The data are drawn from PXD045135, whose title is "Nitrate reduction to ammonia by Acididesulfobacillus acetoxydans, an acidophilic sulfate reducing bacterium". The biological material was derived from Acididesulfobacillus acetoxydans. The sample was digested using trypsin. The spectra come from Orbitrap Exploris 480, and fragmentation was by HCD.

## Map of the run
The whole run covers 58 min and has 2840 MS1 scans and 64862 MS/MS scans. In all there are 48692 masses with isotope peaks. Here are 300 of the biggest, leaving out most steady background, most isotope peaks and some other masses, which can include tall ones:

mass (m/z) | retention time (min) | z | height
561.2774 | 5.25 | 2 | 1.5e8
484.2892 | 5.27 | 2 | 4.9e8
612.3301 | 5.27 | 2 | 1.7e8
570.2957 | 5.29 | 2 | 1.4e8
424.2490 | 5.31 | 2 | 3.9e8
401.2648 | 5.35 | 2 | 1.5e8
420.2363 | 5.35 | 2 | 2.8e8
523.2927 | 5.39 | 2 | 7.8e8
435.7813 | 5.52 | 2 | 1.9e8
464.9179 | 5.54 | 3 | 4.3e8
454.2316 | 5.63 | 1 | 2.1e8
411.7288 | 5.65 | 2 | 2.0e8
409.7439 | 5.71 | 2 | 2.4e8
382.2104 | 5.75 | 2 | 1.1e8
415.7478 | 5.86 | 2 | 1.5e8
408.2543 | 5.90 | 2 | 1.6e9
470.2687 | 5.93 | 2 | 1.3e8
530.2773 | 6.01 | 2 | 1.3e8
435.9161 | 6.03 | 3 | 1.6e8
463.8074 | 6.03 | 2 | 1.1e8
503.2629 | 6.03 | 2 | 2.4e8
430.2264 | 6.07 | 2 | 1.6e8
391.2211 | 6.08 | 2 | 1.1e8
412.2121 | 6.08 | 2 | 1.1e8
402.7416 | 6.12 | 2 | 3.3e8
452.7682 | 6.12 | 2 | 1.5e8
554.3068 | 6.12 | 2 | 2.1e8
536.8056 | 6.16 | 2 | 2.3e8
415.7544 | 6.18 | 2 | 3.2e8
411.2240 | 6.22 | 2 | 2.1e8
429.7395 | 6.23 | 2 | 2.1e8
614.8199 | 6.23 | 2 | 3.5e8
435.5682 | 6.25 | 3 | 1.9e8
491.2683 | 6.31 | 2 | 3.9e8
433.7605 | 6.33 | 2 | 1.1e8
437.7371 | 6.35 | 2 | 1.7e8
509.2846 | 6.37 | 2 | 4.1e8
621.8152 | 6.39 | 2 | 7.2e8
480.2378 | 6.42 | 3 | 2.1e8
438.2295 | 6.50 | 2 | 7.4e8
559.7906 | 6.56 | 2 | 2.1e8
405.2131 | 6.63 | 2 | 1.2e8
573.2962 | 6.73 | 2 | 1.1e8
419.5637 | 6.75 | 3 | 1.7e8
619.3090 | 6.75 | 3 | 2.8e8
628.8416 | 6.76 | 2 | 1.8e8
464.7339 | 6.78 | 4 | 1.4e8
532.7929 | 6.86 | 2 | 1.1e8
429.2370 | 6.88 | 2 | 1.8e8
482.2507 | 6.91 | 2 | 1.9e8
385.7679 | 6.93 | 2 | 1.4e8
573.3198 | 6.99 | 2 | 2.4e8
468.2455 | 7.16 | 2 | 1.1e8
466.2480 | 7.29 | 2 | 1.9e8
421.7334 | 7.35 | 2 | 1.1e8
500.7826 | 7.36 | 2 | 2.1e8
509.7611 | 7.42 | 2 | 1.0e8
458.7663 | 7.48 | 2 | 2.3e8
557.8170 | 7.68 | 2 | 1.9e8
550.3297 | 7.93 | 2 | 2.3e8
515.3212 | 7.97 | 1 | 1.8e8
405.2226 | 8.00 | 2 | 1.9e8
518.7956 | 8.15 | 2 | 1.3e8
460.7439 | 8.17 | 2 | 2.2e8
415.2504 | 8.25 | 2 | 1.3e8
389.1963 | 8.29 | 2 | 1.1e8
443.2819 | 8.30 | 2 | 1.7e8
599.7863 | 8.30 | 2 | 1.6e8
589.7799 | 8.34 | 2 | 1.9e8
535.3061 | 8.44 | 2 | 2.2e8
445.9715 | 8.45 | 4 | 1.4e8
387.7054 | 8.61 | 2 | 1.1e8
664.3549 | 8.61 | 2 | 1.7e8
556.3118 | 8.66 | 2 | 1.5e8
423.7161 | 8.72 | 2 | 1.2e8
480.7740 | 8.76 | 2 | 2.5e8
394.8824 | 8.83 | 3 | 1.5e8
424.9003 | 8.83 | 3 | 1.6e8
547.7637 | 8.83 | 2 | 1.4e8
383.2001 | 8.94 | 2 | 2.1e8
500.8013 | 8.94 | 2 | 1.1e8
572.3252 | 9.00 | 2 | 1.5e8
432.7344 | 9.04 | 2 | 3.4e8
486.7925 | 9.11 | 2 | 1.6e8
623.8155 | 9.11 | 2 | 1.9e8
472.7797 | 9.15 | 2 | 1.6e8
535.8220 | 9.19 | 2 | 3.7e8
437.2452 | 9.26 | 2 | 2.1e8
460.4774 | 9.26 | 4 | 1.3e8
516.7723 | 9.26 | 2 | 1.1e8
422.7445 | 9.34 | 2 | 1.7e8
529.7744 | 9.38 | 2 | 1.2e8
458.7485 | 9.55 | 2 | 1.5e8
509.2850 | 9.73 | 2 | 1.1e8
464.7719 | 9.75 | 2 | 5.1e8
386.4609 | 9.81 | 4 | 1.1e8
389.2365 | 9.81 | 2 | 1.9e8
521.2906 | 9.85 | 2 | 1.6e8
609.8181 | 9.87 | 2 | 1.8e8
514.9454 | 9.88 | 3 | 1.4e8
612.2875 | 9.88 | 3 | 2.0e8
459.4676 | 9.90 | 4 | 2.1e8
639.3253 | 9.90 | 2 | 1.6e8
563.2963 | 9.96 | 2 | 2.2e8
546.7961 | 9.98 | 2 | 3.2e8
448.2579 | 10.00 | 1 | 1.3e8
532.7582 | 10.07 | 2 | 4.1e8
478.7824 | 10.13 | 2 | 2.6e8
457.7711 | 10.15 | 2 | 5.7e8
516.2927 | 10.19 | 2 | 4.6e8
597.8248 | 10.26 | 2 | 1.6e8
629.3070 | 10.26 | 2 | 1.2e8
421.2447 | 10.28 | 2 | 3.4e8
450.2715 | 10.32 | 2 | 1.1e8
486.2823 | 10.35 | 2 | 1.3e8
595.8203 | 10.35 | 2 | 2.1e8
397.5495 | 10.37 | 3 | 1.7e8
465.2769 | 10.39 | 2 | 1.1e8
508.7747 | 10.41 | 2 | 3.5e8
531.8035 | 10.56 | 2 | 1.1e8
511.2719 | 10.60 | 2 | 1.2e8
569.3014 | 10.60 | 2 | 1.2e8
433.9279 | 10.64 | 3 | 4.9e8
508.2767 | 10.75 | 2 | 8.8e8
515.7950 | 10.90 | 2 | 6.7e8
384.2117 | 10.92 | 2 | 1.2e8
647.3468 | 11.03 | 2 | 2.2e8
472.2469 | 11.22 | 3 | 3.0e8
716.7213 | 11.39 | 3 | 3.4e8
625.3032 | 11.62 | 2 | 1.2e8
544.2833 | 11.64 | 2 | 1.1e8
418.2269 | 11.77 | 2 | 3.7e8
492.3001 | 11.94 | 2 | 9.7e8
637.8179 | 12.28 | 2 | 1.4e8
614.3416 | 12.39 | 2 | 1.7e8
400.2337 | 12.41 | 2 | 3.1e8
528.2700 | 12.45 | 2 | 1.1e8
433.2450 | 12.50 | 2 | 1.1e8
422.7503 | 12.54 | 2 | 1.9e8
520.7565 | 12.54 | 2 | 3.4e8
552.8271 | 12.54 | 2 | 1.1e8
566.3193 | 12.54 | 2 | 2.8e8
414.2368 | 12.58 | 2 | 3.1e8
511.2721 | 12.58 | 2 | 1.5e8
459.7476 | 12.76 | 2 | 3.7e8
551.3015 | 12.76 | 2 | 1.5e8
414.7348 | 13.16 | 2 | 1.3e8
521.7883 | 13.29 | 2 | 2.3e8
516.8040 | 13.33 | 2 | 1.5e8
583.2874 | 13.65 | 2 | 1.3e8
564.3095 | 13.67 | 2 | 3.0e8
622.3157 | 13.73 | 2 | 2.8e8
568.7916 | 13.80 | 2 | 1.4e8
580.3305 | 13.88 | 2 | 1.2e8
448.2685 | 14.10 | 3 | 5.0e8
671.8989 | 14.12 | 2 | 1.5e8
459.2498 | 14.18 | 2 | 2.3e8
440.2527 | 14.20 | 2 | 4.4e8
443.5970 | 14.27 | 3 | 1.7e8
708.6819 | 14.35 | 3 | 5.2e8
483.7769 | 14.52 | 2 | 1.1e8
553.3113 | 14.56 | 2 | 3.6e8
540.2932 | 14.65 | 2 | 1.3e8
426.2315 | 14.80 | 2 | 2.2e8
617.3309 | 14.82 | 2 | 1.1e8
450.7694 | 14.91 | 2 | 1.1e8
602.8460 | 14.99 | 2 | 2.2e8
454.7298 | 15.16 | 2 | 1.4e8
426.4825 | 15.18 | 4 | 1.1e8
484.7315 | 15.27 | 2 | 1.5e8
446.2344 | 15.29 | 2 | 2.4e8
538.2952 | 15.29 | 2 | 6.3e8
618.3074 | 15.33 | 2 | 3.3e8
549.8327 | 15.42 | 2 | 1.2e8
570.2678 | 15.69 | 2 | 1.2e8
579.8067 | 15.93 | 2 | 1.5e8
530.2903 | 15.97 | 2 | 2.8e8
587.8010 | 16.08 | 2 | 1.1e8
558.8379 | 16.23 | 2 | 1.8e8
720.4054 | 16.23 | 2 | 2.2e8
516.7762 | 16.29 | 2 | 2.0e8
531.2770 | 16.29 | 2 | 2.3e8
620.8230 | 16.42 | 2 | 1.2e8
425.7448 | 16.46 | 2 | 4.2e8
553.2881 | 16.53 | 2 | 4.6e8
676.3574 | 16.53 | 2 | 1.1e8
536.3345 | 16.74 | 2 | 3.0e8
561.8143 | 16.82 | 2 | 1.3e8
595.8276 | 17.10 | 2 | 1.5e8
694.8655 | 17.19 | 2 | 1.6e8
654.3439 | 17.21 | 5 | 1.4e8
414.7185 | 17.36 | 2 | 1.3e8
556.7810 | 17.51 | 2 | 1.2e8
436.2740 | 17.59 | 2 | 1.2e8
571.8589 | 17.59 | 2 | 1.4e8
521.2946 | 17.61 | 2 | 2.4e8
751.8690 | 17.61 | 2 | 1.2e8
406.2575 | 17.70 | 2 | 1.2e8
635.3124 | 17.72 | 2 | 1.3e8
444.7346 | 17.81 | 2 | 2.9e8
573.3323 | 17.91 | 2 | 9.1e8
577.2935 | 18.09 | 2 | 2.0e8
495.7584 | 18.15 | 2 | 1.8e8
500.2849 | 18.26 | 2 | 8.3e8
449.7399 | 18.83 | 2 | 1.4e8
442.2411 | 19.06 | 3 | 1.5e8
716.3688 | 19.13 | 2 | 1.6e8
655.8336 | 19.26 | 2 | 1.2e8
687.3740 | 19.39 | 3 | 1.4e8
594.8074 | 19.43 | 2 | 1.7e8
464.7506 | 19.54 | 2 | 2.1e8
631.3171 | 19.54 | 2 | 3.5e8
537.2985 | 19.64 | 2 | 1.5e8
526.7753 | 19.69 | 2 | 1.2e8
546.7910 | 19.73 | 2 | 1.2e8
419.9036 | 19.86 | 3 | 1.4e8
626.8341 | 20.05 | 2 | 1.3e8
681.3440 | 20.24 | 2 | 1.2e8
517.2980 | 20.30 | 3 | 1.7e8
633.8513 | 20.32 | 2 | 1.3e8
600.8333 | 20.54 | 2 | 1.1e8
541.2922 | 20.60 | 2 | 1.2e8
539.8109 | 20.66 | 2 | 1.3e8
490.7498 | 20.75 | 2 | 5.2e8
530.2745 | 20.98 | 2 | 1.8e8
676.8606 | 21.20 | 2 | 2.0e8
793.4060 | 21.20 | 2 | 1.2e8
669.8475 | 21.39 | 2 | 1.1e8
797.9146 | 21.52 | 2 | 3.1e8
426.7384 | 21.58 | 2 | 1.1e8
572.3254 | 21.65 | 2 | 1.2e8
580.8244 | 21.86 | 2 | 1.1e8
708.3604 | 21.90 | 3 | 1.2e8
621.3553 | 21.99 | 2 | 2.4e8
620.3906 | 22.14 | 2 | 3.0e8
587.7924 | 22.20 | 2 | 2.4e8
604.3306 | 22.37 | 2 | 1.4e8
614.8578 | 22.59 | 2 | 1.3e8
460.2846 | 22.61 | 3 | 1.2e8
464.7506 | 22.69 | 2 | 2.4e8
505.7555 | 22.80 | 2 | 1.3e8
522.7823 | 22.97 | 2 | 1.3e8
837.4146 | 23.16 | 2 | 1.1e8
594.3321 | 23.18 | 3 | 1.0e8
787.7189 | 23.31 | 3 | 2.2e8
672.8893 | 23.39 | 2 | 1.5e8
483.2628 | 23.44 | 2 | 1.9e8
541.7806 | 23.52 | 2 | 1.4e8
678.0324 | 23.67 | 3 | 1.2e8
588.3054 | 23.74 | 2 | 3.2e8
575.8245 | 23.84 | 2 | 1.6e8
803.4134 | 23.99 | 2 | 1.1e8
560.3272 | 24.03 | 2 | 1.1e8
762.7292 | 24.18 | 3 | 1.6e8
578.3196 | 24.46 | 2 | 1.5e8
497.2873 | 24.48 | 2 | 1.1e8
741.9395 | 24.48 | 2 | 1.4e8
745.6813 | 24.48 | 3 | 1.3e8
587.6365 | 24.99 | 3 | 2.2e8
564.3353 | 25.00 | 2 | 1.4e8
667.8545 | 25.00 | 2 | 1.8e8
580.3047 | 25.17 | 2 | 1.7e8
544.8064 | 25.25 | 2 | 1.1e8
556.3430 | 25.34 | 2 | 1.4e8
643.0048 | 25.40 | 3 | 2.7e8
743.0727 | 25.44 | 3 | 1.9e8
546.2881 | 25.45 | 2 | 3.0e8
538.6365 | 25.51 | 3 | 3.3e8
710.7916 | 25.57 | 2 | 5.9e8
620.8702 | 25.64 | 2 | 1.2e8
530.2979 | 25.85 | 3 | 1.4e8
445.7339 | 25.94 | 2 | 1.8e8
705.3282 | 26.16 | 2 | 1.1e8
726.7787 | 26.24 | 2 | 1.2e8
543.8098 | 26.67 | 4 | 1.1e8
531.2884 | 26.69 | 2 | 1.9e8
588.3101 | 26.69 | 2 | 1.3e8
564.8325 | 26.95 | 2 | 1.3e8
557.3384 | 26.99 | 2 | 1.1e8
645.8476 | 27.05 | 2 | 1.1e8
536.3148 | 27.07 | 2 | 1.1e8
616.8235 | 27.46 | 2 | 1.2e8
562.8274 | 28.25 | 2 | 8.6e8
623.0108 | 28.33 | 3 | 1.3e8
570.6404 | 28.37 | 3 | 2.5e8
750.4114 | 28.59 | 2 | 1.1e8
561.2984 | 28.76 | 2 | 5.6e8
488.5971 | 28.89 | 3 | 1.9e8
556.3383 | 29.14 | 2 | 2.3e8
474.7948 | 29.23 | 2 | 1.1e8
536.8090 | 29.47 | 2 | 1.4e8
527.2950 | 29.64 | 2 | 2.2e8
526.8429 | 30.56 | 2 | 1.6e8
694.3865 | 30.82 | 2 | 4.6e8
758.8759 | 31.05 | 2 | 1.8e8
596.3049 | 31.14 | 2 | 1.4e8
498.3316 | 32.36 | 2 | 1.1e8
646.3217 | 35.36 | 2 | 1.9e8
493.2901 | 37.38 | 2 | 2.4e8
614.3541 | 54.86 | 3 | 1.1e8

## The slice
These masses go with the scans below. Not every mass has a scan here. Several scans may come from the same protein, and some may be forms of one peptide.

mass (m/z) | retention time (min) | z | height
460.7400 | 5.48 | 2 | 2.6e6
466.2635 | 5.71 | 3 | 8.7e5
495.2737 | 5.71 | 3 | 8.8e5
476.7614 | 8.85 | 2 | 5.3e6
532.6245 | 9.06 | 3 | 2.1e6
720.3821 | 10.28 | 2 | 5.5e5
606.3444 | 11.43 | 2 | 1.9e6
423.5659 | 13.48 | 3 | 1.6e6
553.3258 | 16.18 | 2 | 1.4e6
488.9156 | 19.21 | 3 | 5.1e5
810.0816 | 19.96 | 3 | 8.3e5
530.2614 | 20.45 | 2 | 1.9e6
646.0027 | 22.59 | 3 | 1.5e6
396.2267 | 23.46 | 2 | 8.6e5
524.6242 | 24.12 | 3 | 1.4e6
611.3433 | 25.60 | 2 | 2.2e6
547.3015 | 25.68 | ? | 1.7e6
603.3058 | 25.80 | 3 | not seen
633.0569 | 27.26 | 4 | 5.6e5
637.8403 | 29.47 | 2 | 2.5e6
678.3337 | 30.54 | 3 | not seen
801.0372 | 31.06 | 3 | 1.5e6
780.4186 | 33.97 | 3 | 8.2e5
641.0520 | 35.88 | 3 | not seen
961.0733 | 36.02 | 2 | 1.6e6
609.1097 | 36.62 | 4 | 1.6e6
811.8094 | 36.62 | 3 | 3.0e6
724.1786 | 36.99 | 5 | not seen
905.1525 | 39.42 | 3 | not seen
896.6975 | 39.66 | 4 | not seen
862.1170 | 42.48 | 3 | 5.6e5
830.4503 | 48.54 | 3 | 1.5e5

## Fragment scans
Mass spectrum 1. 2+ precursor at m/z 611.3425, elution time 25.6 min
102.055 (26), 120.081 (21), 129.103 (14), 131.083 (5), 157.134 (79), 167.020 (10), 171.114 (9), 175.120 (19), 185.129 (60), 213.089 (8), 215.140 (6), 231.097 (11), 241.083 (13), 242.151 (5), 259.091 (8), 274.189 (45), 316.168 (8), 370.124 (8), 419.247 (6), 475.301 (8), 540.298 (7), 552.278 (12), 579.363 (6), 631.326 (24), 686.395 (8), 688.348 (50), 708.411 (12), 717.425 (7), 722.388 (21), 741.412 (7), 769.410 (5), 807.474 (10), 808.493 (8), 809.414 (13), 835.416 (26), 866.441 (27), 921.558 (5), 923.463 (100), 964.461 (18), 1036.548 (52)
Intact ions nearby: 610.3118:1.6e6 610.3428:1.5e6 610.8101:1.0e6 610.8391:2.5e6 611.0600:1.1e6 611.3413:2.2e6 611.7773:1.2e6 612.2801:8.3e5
Identified fragments:
y1: 175.120
y2: 274.189
y4: 552.278
y6: 722.388
y7: 809.414
y8: 866.441
y9: 923.463
y10: 1036.548
b2: 185.129
a2: 157.134
int(LG): 171.114
Call: AILGGSGLYDVR with an M+1 precursor
Probability: 99%
Runners-up: none

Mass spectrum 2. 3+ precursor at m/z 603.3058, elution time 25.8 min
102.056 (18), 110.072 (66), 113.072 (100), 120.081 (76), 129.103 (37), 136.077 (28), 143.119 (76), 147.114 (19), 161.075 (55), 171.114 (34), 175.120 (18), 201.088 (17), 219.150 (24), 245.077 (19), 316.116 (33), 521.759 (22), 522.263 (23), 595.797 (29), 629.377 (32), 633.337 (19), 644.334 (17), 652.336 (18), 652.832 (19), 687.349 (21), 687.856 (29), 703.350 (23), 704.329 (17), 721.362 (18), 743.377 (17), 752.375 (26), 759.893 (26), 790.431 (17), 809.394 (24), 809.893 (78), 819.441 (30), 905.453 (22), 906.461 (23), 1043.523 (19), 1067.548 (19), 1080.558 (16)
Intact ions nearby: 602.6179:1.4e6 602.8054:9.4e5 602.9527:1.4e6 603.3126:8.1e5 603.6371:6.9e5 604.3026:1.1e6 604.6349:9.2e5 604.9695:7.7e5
Identified fragments:
y1: 147.114
y5: 633.337
y7: 819.441
y9: 1080.558
b2: 171.114
y1-H2O: 129.103
a2: 143.119
int(EEG): 316.116
Imm-E: 102.056
Imm-H: 110.072
Imm-F: 120.081
Imm-Y: 136.077
Call: AVEEGLENFSVYSVHK
Probability: 90%
Runners-up: none

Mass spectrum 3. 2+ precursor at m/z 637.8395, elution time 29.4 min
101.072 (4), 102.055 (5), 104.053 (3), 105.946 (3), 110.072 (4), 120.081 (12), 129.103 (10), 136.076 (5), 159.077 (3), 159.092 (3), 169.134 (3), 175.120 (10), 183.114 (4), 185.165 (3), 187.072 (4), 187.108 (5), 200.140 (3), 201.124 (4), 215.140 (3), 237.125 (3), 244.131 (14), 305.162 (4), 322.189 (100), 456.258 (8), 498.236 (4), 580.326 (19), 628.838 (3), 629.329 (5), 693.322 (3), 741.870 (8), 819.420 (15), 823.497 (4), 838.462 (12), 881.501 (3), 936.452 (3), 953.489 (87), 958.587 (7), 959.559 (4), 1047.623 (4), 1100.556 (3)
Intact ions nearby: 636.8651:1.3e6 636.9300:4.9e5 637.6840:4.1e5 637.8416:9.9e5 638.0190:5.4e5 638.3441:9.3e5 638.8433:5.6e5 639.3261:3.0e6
Identified fragments:
y1: 175.120
y2: 322.189
y6: 819.420
y9++: 580.326
b2: 187.072
b4: 456.258
b7: 838.462
b8: 953.489
b9: 1100.556
y2-NH3: 305.162
a2: 159.077
p-H2O++: 628.838
p-NH3++: 629.329
int(PWVD): 498.236
Imm-F: 120.081
Imm-W: 159.092
Call: DALRPWVDFR
Probability: 99%
Runners-up: none

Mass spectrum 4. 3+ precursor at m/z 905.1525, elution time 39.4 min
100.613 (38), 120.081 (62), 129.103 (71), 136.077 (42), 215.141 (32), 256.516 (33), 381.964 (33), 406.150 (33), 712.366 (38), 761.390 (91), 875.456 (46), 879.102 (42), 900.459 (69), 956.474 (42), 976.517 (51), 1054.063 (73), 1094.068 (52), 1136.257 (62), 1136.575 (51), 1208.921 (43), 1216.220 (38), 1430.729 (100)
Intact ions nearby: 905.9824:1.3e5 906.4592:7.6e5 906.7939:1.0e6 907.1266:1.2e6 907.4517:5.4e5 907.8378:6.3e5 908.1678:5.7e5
Identified fragments:
y7: 761.390
b19++: 976.517
Call: KLGANIGINSSLDDPIETLNSLTNGR with an M+1 precursor
Probability: 35%
Runners-up: KLGANIGINSSLDDPIETLNSLTN[+0.9840]GR, 10%; something unlisted, 55%

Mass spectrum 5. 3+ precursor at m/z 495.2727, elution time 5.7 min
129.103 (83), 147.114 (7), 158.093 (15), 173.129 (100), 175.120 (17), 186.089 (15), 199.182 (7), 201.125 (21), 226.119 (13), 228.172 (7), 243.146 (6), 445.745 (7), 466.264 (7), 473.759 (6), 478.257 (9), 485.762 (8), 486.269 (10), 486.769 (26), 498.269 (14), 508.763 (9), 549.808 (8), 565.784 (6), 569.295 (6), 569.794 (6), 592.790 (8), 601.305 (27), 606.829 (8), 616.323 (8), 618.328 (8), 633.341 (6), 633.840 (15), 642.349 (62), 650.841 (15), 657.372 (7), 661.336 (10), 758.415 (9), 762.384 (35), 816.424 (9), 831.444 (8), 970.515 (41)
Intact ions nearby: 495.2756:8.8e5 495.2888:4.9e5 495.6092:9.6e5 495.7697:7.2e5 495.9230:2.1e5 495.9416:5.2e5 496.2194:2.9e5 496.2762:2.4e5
Identified fragments:
y1: 147.114
y5: 616.323
y8: 970.515
y8++: 485.762
y9++: 549.808
y10++: 606.829
y11++: 642.349
y12+++: 466.264
b2: 201.125
y1-H2O: 129.103
y11-H2O++: 633.341
y11-NH3++: 633.840
a2: 173.129
int(AN-CO): 158.093
int(AN): 186.089
int(NK): 243.146
Call: SLANKPEKGHFQK
Probability: 99%
Runners-up: none

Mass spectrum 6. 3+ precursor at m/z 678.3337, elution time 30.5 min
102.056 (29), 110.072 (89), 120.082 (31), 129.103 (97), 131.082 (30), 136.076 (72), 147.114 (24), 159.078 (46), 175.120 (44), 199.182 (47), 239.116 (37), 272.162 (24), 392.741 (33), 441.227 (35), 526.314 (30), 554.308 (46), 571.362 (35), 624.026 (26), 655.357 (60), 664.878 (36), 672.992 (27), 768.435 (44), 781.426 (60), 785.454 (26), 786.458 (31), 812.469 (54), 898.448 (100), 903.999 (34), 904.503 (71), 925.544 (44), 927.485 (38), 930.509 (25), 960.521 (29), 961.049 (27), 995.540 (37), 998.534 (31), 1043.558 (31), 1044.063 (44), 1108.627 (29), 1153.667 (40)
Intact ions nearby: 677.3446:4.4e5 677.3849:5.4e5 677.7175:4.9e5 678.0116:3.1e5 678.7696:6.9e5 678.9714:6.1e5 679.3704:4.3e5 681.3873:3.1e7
Identified fragments: -
Call: no reliable match

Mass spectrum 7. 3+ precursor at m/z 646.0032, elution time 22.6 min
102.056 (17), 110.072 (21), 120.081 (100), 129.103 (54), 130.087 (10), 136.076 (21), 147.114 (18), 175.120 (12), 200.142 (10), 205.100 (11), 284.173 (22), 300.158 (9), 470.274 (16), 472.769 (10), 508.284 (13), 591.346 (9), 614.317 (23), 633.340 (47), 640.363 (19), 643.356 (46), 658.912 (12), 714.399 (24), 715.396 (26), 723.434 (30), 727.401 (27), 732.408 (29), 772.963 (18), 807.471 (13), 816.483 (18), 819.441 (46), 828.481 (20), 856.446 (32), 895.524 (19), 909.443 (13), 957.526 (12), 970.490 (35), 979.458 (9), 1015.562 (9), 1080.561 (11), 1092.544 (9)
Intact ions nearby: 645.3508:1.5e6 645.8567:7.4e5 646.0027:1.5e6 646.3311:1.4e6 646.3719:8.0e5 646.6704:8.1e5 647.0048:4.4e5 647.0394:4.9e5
Against scan 2, this peptide measures about 128.09 Da heavier. The peaks in common include that scan's y1, y5, y7 and y9.
Identified fragments:
y1: 147.114
y2: 284.173
y4: 470.274
y5: 633.340
y6: 732.408
y7: 819.441
y9: 1080.561
b2: 200.142
b6: 614.317
b7: 727.401
b8: 856.446
b9: 970.490
y1-H2O: 129.103
y1-NH3: 130.087
y6-H2O: 714.399
int(AVE): 300.158
Imm-E: 102.056
Imm-H: 110.072
Imm-F: 120.081
Imm-Y: 136.076
Call: KAVEEGLENFSVYSVHK
Probability: 99%
Runners-up: none

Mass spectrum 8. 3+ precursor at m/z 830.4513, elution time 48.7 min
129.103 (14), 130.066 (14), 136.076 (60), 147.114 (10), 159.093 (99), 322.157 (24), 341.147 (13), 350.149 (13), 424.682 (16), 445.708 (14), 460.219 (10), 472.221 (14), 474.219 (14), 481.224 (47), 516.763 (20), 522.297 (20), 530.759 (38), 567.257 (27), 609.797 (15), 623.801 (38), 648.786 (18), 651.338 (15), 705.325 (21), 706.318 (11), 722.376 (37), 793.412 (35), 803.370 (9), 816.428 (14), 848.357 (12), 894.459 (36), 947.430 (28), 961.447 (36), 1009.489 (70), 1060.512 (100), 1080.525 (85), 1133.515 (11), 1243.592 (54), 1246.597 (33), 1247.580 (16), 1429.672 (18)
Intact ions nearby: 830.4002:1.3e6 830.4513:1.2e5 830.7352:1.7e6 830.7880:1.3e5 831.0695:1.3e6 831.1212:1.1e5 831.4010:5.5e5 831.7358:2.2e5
Identified fragments:
y1: 147.114
y8: 816.428
y1-H2O: 129.103
y2-NH3++: 130.066
y10-H2O++: 516.763
b15-NH3++: 793.412
Imm-Y: 136.076
Call: KDTNLVLDLATAALYAGQNGLAEK
Probability: 50%
Runners-up: NIGYARVSTIEQNEARQLEGLK, 15%; something unlisted, 35%
More than one sequence is compatible with the scan.
Probably co-isolated: IPENPHDSAVWYADTAAEFEVK [z=3] - y5 651.338, y6 722.376, b7 803.370, y8 894.459, y9 1009.489, b10 1060.512, y10 1080.525, y11 1243.592, y12 1429.672

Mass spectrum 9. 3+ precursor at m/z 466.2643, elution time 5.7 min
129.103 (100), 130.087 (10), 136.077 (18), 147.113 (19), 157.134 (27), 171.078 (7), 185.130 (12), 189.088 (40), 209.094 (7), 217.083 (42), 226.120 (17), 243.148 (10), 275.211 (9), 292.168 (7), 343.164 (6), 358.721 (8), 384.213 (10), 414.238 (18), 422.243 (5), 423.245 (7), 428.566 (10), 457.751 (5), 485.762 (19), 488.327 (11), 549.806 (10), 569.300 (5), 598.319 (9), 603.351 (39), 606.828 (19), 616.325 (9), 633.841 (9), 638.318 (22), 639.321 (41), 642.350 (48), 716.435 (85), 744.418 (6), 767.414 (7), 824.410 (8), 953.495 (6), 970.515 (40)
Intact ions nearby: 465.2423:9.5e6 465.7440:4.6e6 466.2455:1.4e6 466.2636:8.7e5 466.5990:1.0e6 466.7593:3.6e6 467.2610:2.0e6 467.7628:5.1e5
Compared with scan 5, the neutral mass is about 87.03 Da lighter. The two peak together, so the shorter may have broken off the longer in the ion source. The peaks in common include that scan's y1, y5, y8, y8++, y9++, y10++ and y11++.
Identified fragments:
y1: 147.113
y3: 422.243
y5: 616.325
y6: 744.418
y8: 970.515
y8++: 485.762
y9++: 549.806
y10++: 606.828
y11++: 642.350
y11+++: 428.566
b2: 185.130
y1-H2O: 129.103
y1-NH3: 130.087
y8-NH3: 953.495
y10-NH3++: 598.319
y11-NH3++: 633.841
a2: 157.134
Call: LANKPEKGHFQK
Probability: 99%
Runners-up: none

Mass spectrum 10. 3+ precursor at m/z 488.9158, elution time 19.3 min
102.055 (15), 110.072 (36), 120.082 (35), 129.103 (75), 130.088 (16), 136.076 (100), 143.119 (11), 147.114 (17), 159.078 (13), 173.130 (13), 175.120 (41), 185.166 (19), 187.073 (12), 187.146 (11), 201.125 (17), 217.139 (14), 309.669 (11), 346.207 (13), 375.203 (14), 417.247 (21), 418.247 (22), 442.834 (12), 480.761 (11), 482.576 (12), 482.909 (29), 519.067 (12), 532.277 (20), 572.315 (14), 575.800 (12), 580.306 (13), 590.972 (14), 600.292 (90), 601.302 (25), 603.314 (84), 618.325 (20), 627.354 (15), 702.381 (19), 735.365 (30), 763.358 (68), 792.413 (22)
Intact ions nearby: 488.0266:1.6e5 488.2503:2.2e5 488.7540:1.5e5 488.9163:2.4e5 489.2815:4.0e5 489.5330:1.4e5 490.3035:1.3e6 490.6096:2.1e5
Identified fragments:
y1: 147.114
y3: 346.207
y4: 417.247
y5: 532.277
y6: 603.314
y7: 702.381
b5: 600.292
b6: 763.358
y1-H2O: 129.103
y1-NH3: 130.088
a6: 735.365
p-H2O+++: 482.909
int(GE-CO): 159.078
int(GE): 187.073
Imm-E: 102.055
Imm-Y: 136.076
Call: RAWGEYVADAAQK
Probability: 99%
Runners-up: none

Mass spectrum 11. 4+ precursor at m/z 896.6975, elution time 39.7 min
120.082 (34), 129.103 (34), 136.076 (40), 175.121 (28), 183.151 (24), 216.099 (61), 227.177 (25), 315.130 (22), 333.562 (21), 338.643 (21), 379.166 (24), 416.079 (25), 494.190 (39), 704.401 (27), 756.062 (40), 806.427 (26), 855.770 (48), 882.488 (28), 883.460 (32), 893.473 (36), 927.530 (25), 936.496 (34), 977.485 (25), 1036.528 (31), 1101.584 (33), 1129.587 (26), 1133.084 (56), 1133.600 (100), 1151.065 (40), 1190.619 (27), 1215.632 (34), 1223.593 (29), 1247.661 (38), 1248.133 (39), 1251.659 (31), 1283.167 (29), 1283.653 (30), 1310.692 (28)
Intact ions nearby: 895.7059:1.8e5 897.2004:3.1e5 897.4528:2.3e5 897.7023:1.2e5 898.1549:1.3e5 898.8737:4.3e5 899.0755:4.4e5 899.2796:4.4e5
Identified fragments:
y1: 175.121
y21++: 1133.084
b2: 216.099
b3: 379.166
b4: 494.190
int(ADQ): 315.130
Imm-Y: 136.076
Call: TNYDVADQLADIGMEAIHPNASKPLEM[+15.9949]AGINLR
Probability: 50%
Runners-up: TNYDVADQLADIGM[+15.9949]EAIHPNASKPLEMAGINLR, 10%; something unlisted, 40%
Localization is not certain.

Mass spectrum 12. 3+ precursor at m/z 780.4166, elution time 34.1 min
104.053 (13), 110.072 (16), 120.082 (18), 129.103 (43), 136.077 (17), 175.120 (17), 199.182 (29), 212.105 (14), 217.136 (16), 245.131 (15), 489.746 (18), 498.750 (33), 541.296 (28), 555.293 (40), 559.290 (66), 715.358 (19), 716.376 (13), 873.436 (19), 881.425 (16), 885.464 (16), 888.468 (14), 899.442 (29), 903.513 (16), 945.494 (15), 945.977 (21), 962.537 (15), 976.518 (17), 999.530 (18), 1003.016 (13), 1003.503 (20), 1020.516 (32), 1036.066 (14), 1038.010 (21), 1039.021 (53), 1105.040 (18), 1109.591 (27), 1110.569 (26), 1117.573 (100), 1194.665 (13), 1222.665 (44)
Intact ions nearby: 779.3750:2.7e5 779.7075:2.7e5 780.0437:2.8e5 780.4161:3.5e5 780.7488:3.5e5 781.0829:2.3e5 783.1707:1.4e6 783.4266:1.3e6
Identified fragments:
y1: 175.120
y8: 873.436
y9: 1020.516
y10: 1117.573
y10++: 559.290
b2: 245.131
b6: 715.358
b8: 899.442
b9++: 498.750
b10: 1109.591
b10++: 555.293
b11: 1222.665
y9-NH3: 1003.503
b8-H2O: 881.425
b9-H2O++: 489.746
a2: 217.136
a11: 1194.665
Imm-F: 120.082
Call: PFNRAEPSPLLPFNDDLALGR
Probability: 90%
Runners-up: none

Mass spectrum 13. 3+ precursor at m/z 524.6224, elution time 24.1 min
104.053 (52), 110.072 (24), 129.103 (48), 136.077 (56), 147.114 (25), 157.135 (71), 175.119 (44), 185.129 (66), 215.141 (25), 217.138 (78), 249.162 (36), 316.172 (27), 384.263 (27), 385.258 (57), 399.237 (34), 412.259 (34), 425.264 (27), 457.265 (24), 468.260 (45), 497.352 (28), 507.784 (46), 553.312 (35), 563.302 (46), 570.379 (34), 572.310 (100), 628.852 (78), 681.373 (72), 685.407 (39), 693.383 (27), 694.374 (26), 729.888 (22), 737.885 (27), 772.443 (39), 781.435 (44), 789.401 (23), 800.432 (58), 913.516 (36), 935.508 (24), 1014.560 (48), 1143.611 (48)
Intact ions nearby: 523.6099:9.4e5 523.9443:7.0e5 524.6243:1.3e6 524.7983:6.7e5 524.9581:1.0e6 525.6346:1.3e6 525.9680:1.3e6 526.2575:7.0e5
Identified fragments: -
Call: unknown

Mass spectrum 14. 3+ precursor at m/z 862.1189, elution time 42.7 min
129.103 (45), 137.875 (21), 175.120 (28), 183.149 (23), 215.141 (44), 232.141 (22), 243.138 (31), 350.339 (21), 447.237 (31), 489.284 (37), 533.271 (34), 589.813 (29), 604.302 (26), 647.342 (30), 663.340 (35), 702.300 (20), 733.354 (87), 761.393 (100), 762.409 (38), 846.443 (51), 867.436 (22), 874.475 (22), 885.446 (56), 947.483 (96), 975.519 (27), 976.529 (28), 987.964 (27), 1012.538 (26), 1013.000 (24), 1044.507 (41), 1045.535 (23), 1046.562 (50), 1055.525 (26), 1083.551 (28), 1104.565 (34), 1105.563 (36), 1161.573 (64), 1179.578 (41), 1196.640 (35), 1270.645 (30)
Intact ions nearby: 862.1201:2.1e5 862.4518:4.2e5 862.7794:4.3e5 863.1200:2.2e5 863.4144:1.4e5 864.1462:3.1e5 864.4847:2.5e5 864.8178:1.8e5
Identified fragments:
y1: 175.120
y2: 232.141
y4: 447.237
y6: 647.342
y7: 761.393
y8: 874.475
y9: 975.519
y10: 1104.565
b13: 1270.645
y9 iso1: 976.529
y10 iso1: 1105.563
Call: LGANIGINSSLDDPIETLNSLTNGR
Probability: 90%
Runners-up: none
Probably co-isolated: EILDSRGNPTIEVDVTLEDGSLGR [z=3] - y6 604.302, b8 885.446, y9 947.483, b10 1083.551, y11 1161.573

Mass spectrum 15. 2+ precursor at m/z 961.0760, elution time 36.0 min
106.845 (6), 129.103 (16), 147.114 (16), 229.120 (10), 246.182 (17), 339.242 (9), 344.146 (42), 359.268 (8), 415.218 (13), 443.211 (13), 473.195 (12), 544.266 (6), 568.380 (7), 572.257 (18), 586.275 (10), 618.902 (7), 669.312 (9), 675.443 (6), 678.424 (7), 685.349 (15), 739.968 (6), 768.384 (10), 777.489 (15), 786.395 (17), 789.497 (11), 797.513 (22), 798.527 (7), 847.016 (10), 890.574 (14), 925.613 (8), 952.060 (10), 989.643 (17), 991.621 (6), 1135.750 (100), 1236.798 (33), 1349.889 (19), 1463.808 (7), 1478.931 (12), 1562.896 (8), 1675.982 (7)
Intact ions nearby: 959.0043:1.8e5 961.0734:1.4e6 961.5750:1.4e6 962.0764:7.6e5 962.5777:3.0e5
Identified fragments:
y1: 147.114
y2: 246.182
y3: 359.268
y7: 797.513
y8: 925.613
y10: 1135.750
y10++: 568.380
y11: 1236.798
y11++: 618.902
y12: 1349.889
y12++: 675.443
y13: 1478.931
y13++: 739.968
y14++: 789.497
y15++: 847.016
b2: 229.120
b3: 344.146
b4: 443.211
b5: 572.257
b6: 685.349
b7: 786.395
b13: 1463.808
b14: 1562.896
b15: 1675.982
y1-H2O: 129.103
b7-H2O: 768.384
a4: 415.218
a5: 544.266
p-H2O++: 952.060
int(PLK): 339.242
int(PLKPLE): 678.424
Call: VEDVELTPLKPLEVLVK
Probability: 99%
Runners-up: none

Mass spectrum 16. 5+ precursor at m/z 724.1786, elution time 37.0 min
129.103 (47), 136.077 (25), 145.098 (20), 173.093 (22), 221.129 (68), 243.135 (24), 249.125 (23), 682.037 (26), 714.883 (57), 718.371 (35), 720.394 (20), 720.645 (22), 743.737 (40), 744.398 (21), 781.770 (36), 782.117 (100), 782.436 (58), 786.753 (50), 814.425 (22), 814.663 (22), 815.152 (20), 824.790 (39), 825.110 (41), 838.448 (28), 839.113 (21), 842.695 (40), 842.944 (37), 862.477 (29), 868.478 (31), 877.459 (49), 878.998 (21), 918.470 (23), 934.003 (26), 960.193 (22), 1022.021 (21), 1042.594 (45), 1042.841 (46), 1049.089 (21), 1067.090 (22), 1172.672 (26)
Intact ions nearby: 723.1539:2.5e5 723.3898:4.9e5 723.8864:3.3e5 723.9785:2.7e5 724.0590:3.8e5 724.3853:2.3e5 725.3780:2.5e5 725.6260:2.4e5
Identified fragments: -
Call: none found

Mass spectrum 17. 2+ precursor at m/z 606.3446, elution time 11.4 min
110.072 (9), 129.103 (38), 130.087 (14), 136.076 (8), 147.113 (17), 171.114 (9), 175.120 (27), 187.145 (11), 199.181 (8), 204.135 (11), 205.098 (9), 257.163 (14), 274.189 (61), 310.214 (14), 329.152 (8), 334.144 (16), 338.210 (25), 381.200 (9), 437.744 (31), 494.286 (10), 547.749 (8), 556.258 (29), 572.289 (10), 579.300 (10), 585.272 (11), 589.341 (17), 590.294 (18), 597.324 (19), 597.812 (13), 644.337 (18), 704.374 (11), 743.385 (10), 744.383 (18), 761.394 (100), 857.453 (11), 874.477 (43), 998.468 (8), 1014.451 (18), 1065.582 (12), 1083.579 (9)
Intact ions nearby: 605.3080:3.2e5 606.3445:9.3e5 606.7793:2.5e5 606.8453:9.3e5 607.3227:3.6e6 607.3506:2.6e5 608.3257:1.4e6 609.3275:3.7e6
Identified fragments:
y1: 147.113
y2: 204.135
y13: 1083.579
b3: 257.163
b13: 1065.582
y1-H2O: 129.103
y1-NH3: 130.087
Call: KAGGAVEPGGLAGK
Probability: 65%
Runners-up: something unlisted, 35%

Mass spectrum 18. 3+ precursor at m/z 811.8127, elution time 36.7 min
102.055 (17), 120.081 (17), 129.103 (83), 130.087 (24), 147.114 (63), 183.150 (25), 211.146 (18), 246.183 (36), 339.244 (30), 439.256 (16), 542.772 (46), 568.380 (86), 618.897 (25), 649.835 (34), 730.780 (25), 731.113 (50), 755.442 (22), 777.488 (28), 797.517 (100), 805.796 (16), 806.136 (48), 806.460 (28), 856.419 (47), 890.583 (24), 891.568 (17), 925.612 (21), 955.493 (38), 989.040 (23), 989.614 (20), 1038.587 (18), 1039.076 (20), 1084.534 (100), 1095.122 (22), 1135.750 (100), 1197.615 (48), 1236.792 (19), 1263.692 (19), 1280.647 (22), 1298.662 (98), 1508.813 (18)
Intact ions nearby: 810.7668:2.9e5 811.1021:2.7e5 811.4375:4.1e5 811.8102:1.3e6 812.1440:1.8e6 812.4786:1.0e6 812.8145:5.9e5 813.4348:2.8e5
Relative to scan 15, the neutral mass is about 512.28 Da heavier. Shared peaks include that scan's y1, y2, y7, y8, y10, y10++, y11 and y11++. Moved by the same mass: that scan's b3 to 856.419 (b8 here), b4 to 955.493 (b9 here), b5 to 1084.534 (b10 here), b6 to 1197.615 (b11 here), b7 to 1298.662 (b12 here).
Identified fragments:
y1: 147.114
y2: 246.183
y7: 797.517
y8: 925.612
y10: 1135.750
y10++: 568.380
y11: 1236.792
y11++: 618.897
y19+++: 730.780
b8: 856.419
b9: 955.493
b10: 1084.534
b10++: 542.772
b11: 1197.615
b12: 1298.662
b12++: 649.835
b14: 1508.813
y1-H2O: 129.103
y1-NH3: 130.087
b12-H2O: 1280.647
p-H2O+++: 805.796
p-NH3+++: 806.136
int(PL-CO): 183.150
int(PL): 211.146
int(PLK): 339.244
int(PLEV): 439.256
Imm-E: 102.055
y19+++ iso1: 731.113
Call: AGDLRVEDVELTPLKPLEVLVK
Probability: 90%
Runners-up: none

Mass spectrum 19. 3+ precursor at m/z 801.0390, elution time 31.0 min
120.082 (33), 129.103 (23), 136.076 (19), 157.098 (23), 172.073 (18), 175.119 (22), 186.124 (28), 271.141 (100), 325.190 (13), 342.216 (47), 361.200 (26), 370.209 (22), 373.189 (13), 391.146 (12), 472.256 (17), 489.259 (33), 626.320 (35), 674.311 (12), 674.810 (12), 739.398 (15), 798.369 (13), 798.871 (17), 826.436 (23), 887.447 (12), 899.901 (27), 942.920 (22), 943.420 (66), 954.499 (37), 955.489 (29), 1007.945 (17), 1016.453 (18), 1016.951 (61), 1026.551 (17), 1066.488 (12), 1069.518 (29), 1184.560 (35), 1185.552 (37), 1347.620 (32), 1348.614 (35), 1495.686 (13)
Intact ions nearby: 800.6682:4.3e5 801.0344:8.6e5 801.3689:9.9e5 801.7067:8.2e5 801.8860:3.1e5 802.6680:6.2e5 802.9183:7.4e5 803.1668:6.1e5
Identified fragments:
y1: 175.119
y2: 361.200
y3: 489.259
y4: 626.320
y5: 739.398
y6: 826.436
y8: 954.499
y9: 1069.518
y10: 1184.560
y11: 1347.620
y11++: 674.311
y13++: 798.369
y16++: 942.920
y17++: 1016.453
b2: 157.098
b3: 271.141
b4: 370.209
y17-NH3++: 1007.945
a2: 129.103
a4: 342.216
int(GN): 172.073
int(SSDT): 391.146
Imm-F: 120.082
Imm-Y: 136.076
y11++ iso1: 674.810
y13++ iso1: 798.871
y11 iso1: 1348.614
Call: VGNVFSSDTFYDDGASLHQWR
Probability: 99%
Runners-up: none

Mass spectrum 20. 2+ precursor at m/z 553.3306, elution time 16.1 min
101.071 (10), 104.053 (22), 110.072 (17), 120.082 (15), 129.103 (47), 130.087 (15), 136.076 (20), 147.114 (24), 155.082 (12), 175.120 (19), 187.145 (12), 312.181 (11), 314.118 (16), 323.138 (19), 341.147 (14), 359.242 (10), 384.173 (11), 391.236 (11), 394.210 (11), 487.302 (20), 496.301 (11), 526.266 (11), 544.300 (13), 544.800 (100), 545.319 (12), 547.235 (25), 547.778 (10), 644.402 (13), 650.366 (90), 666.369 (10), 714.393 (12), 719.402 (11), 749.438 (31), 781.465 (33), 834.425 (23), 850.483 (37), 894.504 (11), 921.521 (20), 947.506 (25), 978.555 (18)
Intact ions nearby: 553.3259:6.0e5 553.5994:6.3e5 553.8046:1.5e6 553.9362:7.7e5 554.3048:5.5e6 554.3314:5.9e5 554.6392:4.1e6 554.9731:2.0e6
Identified fragments:
y1: 147.114
y6: 644.402
y7: 781.465
y7++: 391.236
y9++: 496.301
y1-H2O: 129.103
y1-NH3: 130.087
y9-H2O++: 487.302
b5-NH3: 544.300
p-NH3++: 544.800
Imm-H: 110.072
Call: NPIHVVDLAK
Probability: 90%
Runners-up: none

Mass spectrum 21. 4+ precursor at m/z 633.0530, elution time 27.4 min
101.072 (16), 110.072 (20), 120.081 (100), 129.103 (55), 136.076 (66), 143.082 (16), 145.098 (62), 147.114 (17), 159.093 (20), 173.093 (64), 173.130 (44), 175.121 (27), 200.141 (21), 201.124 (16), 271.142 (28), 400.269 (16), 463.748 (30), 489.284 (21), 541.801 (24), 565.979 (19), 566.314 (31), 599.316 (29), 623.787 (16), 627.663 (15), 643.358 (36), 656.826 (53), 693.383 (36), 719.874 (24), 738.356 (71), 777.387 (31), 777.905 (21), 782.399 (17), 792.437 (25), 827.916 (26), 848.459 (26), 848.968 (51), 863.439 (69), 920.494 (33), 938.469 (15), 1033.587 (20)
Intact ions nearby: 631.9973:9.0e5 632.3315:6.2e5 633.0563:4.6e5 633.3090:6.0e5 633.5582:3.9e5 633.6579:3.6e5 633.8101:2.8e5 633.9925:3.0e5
Identified fragments:
y1: 147.114
y9++: 541.801
y10++: 599.316
y11++: 656.826
y12++: 738.356
b3: 271.142
a2: 129.103
Imm-Q: 101.072
Imm-H: 110.072
Imm-F: 120.081
Imm-Y: 136.076
Imm-W: 159.093
Call: VGNVFSSDTFYDDGASLHQWRK
Probability: 90%
Runners-up: none

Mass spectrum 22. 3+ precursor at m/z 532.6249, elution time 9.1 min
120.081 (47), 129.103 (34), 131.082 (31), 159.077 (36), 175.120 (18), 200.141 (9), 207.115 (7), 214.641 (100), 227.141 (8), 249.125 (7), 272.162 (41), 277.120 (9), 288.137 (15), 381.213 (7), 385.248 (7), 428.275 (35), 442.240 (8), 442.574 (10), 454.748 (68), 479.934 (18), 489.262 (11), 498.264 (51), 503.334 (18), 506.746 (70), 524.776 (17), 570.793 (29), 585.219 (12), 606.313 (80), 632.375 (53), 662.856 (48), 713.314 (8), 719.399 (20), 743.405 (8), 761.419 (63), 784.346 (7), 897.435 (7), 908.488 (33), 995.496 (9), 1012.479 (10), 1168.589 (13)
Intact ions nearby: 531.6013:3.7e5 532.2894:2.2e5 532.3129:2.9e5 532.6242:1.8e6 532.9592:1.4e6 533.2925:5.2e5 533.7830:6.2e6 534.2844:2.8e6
Identified fragments:
y1: 175.120
y3: 428.275
y3++: 214.641
y8: 1012.479
y8++: 506.746
y9++: 570.793
y10++: 606.313
y11++: 662.856
y11+++: 442.240
y12++: 719.399
y12+++: 479.934
b2: 159.077
b3: 272.162
b4: 385.248
b11: 1168.589
a2: 131.082
int(AK): 200.141
int(PEEND): 585.219
y11+++ iso1: 442.574
Call: SALLAKPEENDPRR
Probability: 99%
Runners-up: none

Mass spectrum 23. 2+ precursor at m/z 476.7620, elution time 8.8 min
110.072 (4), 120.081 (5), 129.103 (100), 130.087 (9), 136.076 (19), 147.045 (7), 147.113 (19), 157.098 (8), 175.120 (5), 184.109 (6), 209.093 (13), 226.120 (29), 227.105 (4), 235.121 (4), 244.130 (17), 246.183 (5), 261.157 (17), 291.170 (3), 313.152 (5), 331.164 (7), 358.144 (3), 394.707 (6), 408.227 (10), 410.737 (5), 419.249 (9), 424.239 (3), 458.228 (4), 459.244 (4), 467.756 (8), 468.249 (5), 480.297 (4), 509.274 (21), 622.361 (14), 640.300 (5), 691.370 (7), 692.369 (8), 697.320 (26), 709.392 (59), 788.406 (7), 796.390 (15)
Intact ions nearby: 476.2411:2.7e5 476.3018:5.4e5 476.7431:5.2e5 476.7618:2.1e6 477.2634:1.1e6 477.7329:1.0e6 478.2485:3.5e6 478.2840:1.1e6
Identified fragments:
y1: 147.113
y2: 261.157
y3: 408.227
y4: 509.274
y5: 622.361
y6: 709.392
y7++: 419.249
b2: 244.130
b3: 331.164
b6: 692.369
y1-H2O: 129.103
y1-NH3: 130.087
y7-NH3++: 410.737
b2-H2O: 226.120
b2-NH3: 227.105
b3-H2O: 313.152
b7-H2O: 788.406
b7-H2O++: 394.707
p-H2O++: 467.756
p-NH3++: 468.249
Imm-F: 120.081
Call: DKSITFNK
Probability: 99%
Runners-up: none

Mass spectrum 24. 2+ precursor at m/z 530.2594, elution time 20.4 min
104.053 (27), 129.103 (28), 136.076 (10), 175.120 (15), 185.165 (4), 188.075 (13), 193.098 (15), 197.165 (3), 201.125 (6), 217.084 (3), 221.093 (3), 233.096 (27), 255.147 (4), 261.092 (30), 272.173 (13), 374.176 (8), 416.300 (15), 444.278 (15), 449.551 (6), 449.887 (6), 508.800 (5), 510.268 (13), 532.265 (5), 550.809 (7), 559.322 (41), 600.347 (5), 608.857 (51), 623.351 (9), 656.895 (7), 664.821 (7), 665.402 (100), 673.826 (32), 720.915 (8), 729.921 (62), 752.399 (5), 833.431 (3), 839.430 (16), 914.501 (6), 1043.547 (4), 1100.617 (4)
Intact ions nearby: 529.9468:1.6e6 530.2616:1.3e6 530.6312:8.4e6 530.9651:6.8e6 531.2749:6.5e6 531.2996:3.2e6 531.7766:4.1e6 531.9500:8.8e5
Identified fragments:
y1: 175.120
y4: 510.268
y5: 623.351
y6: 752.399
y7: 839.430
b2: 221.093
a2: 193.098
Imm-Y: 136.076
Call: GYSEITFSR
Probability: 90%
Runners-up: none

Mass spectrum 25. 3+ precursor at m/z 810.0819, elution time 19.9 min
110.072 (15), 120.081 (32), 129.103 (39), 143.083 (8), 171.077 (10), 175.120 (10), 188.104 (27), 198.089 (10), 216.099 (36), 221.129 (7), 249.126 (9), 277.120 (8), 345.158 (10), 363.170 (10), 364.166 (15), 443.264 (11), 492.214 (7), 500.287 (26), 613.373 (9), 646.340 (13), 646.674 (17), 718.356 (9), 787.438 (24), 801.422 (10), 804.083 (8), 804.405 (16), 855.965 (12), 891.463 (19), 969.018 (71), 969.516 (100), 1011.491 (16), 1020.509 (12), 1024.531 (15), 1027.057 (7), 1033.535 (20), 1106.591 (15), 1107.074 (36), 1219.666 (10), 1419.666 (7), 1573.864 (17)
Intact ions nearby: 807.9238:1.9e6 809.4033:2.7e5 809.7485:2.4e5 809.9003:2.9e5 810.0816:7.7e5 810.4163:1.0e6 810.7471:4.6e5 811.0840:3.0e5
Identified fragments:
y4: 443.264
y5: 500.287
y6: 613.373
y8: 891.463
y10: 1106.591
y11: 1219.666
y15: 1573.864
y15++: 787.438
y16++: 855.965
y18++: 969.018
y19++: 1033.535
y20++: 1107.074
b2: 216.099
b3: 363.170
b4: 492.214
y1-H2O: 129.103
y19-H2O++: 1024.531
b2-H2O: 198.089
b3-H2O: 345.158
a2: 188.104
p-H2O+++: 804.083
p-NH3+++: 804.405
int(TF-CO): 221.129
int(TF): 249.126
int(FE): 277.120
int(PEH): 364.166
Imm-H: 110.072
Imm-F: 120.081
y18++ iso1: 969.516
Call: NTFEPEHPGTVISKDYIGPQAK
Probability: 99%
Runners-up: none

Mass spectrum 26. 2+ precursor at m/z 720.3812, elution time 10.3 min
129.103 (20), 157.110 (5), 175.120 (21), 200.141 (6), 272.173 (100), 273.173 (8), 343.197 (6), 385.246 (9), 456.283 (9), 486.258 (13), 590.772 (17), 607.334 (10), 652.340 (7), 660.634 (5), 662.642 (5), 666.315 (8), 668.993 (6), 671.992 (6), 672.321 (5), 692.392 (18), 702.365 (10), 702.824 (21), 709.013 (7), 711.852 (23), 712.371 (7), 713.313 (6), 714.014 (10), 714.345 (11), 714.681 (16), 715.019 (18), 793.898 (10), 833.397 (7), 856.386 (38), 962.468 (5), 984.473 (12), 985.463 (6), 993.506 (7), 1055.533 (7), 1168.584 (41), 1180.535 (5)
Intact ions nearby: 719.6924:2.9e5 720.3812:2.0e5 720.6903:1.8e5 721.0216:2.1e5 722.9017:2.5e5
Against scan 22, this peptide measures about 156.11 Da lighter. The peaks in common include that scan's b4, b11 and y1. Shifted by that mass: scan 22's y3 to 272.173 (y2 here), y8 to 856.386 (y7 here).
Identified fragments:
y1: 175.120
y2: 272.173
y7: 856.386
y8: 984.473
b4: 385.246
b5: 456.283
b11: 1168.584
y1-H2O: 157.110
int(AK): 200.141
Call: SALLAKPEENDPR
Probability: 90%
Runners-up: none

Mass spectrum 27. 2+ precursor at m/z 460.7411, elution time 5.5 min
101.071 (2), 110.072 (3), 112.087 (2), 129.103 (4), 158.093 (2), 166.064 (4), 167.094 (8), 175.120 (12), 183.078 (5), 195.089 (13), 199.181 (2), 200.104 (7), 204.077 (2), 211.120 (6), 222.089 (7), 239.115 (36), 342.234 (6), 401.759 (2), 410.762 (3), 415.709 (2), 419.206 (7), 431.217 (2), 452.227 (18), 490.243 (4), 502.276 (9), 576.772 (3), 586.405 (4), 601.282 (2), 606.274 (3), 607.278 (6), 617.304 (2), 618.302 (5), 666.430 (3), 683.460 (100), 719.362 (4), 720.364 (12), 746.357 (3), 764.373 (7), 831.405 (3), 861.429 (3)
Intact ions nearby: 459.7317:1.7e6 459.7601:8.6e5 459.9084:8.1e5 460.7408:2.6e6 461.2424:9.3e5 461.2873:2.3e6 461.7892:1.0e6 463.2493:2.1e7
Identified fragments:
y1: 175.120
y4: 502.276
y5: 617.304
y6: 764.373
b3: 419.206
b4: 490.243
b5: 618.302
b6: 746.357
y1-NH3: 158.093
b5-NH3: 601.282
p-NH3++: 452.227
Imm-Q: 101.071
Imm-R-NH3: 112.087
Call: RFDAQQR
Probability: 99%
Runners-up: none

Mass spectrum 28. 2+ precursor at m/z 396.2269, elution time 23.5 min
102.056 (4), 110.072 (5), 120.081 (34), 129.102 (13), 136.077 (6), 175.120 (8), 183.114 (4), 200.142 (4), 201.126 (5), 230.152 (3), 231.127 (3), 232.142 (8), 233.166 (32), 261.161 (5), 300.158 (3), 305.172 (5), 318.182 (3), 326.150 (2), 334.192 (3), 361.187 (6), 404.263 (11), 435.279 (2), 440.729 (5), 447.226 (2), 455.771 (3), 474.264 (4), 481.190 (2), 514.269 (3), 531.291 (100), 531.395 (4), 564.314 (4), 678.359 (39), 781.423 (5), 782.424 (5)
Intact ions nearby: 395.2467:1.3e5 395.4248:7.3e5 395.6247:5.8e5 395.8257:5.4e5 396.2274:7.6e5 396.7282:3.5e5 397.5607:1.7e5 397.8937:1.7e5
Identified fragments:
y1: 175.120
y2: 232.142
y3: 361.187
y4: 474.264
y5: 531.291
y6: 678.359
b2: 261.161
b3: 318.182
y5-NH3: 514.269
a2: 233.166
int(GIE): 300.158
int(FGIE): 447.226
Imm-E: 102.056
Imm-F: 120.081
Call: LFGIEGR
Probability: 99%
Runners-up: none

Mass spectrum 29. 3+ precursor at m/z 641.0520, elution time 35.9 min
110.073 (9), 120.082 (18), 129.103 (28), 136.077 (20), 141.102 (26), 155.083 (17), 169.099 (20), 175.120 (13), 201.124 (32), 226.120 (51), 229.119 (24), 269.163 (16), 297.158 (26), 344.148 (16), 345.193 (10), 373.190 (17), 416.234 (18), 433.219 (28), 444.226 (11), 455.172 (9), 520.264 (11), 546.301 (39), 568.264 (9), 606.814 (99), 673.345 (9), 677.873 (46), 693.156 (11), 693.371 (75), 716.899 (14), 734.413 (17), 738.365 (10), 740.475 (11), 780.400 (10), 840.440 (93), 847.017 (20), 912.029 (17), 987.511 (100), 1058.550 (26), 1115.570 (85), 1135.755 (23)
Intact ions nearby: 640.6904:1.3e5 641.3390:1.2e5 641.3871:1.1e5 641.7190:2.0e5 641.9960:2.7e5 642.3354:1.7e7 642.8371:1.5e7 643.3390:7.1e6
The same neutral mass as scan 15, in a different charge state and at about the same time. The peaks in common include scan 15's b2, b3, y10 and y15++.
Identified fragments:
y10: 1135.755
y15++: 847.017
b2: 229.119
b3: 344.148
y1-H2O: 129.103
a2: 201.124
Call: VEDVELTPLKPLEVLVK
Probability: 60%
Runners-up: something unlisted, 40%

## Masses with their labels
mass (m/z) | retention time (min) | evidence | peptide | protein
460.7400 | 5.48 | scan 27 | RFDAQQR | Hydrogenase expression/formation protein HypD (A0A8S0XVB3)
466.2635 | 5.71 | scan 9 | LANKPEKGHFQK | rplC
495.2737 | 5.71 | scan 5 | SLANKPEKGHFQK | rplC
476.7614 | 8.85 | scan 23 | DKSITFNK | Alcohol dehydrogenase GroES-like domain protein (A0A8S0VWG3)
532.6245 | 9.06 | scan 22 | SALLAKPEENDPRR | D-tagatose-1,6-bisphosphate aldolase subunit GatY (A0A8S0W2R3)
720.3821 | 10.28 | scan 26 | SALLAKPEENDPR | D-tagatose-1,6-bisphosphate aldolase subunit GatY (A0A8S0W2R3)
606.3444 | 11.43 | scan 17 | KAGGAVEPGGLAGK (uncertain) | Uncharacterized protein (A0A8S0XC92), if the peptide is right
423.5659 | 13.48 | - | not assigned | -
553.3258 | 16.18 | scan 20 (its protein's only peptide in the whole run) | NPIHVVDLAK | RmlD substrate binding domain protein (A0A8S0WLG7) (rests on one peptide)
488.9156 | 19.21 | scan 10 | RAWGEYVADAAQK | Uncharacterized protein (A0A8S0XC92)
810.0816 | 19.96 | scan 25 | NTFEPEHPGTVISKDYIGPQAK | aspartate kinase (A0A8S0X623)
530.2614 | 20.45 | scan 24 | GYSEITFSR | aspartate kinase (A0A8S0X623)
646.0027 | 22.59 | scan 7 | KAVEEGLENFSVYSVHK | Hydrogenase expression/formation protein HypD (A0A8S0XVB3)
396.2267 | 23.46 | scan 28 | LFGIEGR | D-tagatose-1,6-bisphosphate aldolase subunit GatY (A0A8S0W2R3)
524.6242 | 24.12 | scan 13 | not assigned | -
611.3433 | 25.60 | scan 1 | AILGGSGLYDVR with an M+1 precursor | Neutral zinc metallopeptidase (A0A8S0X6R1)
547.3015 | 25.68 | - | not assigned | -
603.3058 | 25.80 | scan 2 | AVEEGLENFSVYSVHK | Hydrogenase expression/formation protein HypD (A0A8S0XVB3)
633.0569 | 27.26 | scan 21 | VGNVFSSDTFYDDGASLHQWRK | deoD
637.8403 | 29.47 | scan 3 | DALRPWVDFR | Hydrogenase expression/formation protein HypD (A0A8S0XVB3)
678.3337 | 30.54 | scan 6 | not assigned | -
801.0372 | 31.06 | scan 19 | VGNVFSSDTFYDDGASLHQWR | deoD
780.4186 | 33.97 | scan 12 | PFNRAEPSPLLPFNDDLALGR | Hydrogenase expression/formation protein HypD (A0A8S0XVB3)
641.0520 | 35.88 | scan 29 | VEDVELTPLKPLEVLVK (uncertain) | Alcohol dehydrogenase GroES-like domain protein (A0A8S0VWG3), if the peptide is right
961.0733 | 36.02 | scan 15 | VEDVELTPLKPLEVLVK | Alcohol dehydrogenase GroES-like domain protein (A0A8S0VWG3)
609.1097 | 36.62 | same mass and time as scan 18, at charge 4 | AGDLRVEDVELTPLKPLEVLVK | Alcohol dehydrogenase GroES-like domain protein (A0A8S0VWG3)
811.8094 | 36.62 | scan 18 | AGDLRVEDVELTPLKPLEVLVK | Alcohol dehydrogenase GroES-like domain protein (A0A8S0VWG3)
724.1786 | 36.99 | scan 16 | not assigned | -
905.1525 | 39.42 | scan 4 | KLGANIGINSSLDDPIETLNSLTNGR with an M+1 precursor (only a guess) | Alcohol dehydrogenase GroES-like domain protein (A0A8S0VWG3), if the peptide is right
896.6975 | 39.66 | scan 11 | TNYDVADQLADIGMEAIHPNASKPLEM[+15.9949]AGINLR (uncertain) | aspartate kinase (A0A8S0X623), if the peptide is right
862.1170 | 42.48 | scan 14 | LGANIGINSSLDDPIETLNSLTNGR | Alcohol dehydrogenase GroES-like domain protein (A0A8S0VWG3)
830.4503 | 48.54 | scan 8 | KDTNLVLDLATAALYAGQNGLAEK (only a guess) | TPR repeat region circular profile (A0A8S0WL19), if the peptide is right

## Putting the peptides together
- Scans 2, 3, 7, 12 and 27: 5 peptides of Hydrogenase expression/formation protein HypD (DEACI_0829, A0A8S0XVB3). These scans cover residues 2-22, 63-72, 168-184 and 308-314 of its 378 residues.
- Scans 5 and 9: 2 peptides of Large ribosomal subunit protein uL3 (rplC, A0A8S0WWA4). These scans cover residues 59-71 of its 214 residues.
- Scans 14, 15, 18 and 23: 4 peptides of Alcohol dehydrogenase GroES-like domain protein (DEACI_1496, A0A8S0VWG3). These scans cover residues 9-30, 204-228 and 335-342 of its 352 residues. Scans 4 and 29 may belong here too.
- Scans 19 and 21: 2 peptides of Purine nucleoside phosphorylase DeoD-type (deoD, A0A8S0XBQ0). These scans cover residues 153-174 of its 234 residues.
- Scans 22, 26 and 28: 3 peptides of D-tagatose-1,6-bisphosphate aldolase subunit GatY (DEACI_1561, A0A8S0W2R3). These scans cover residues 245-258 and 277-283 of its 284 residues.
- Scans 24 and 25: 2 peptides of aspartate kinase (DEACI_2482, A0A8S0X623). These scans cover residues 203-211 and 283-304 of its 450 residues. Scan 11 may belong here too.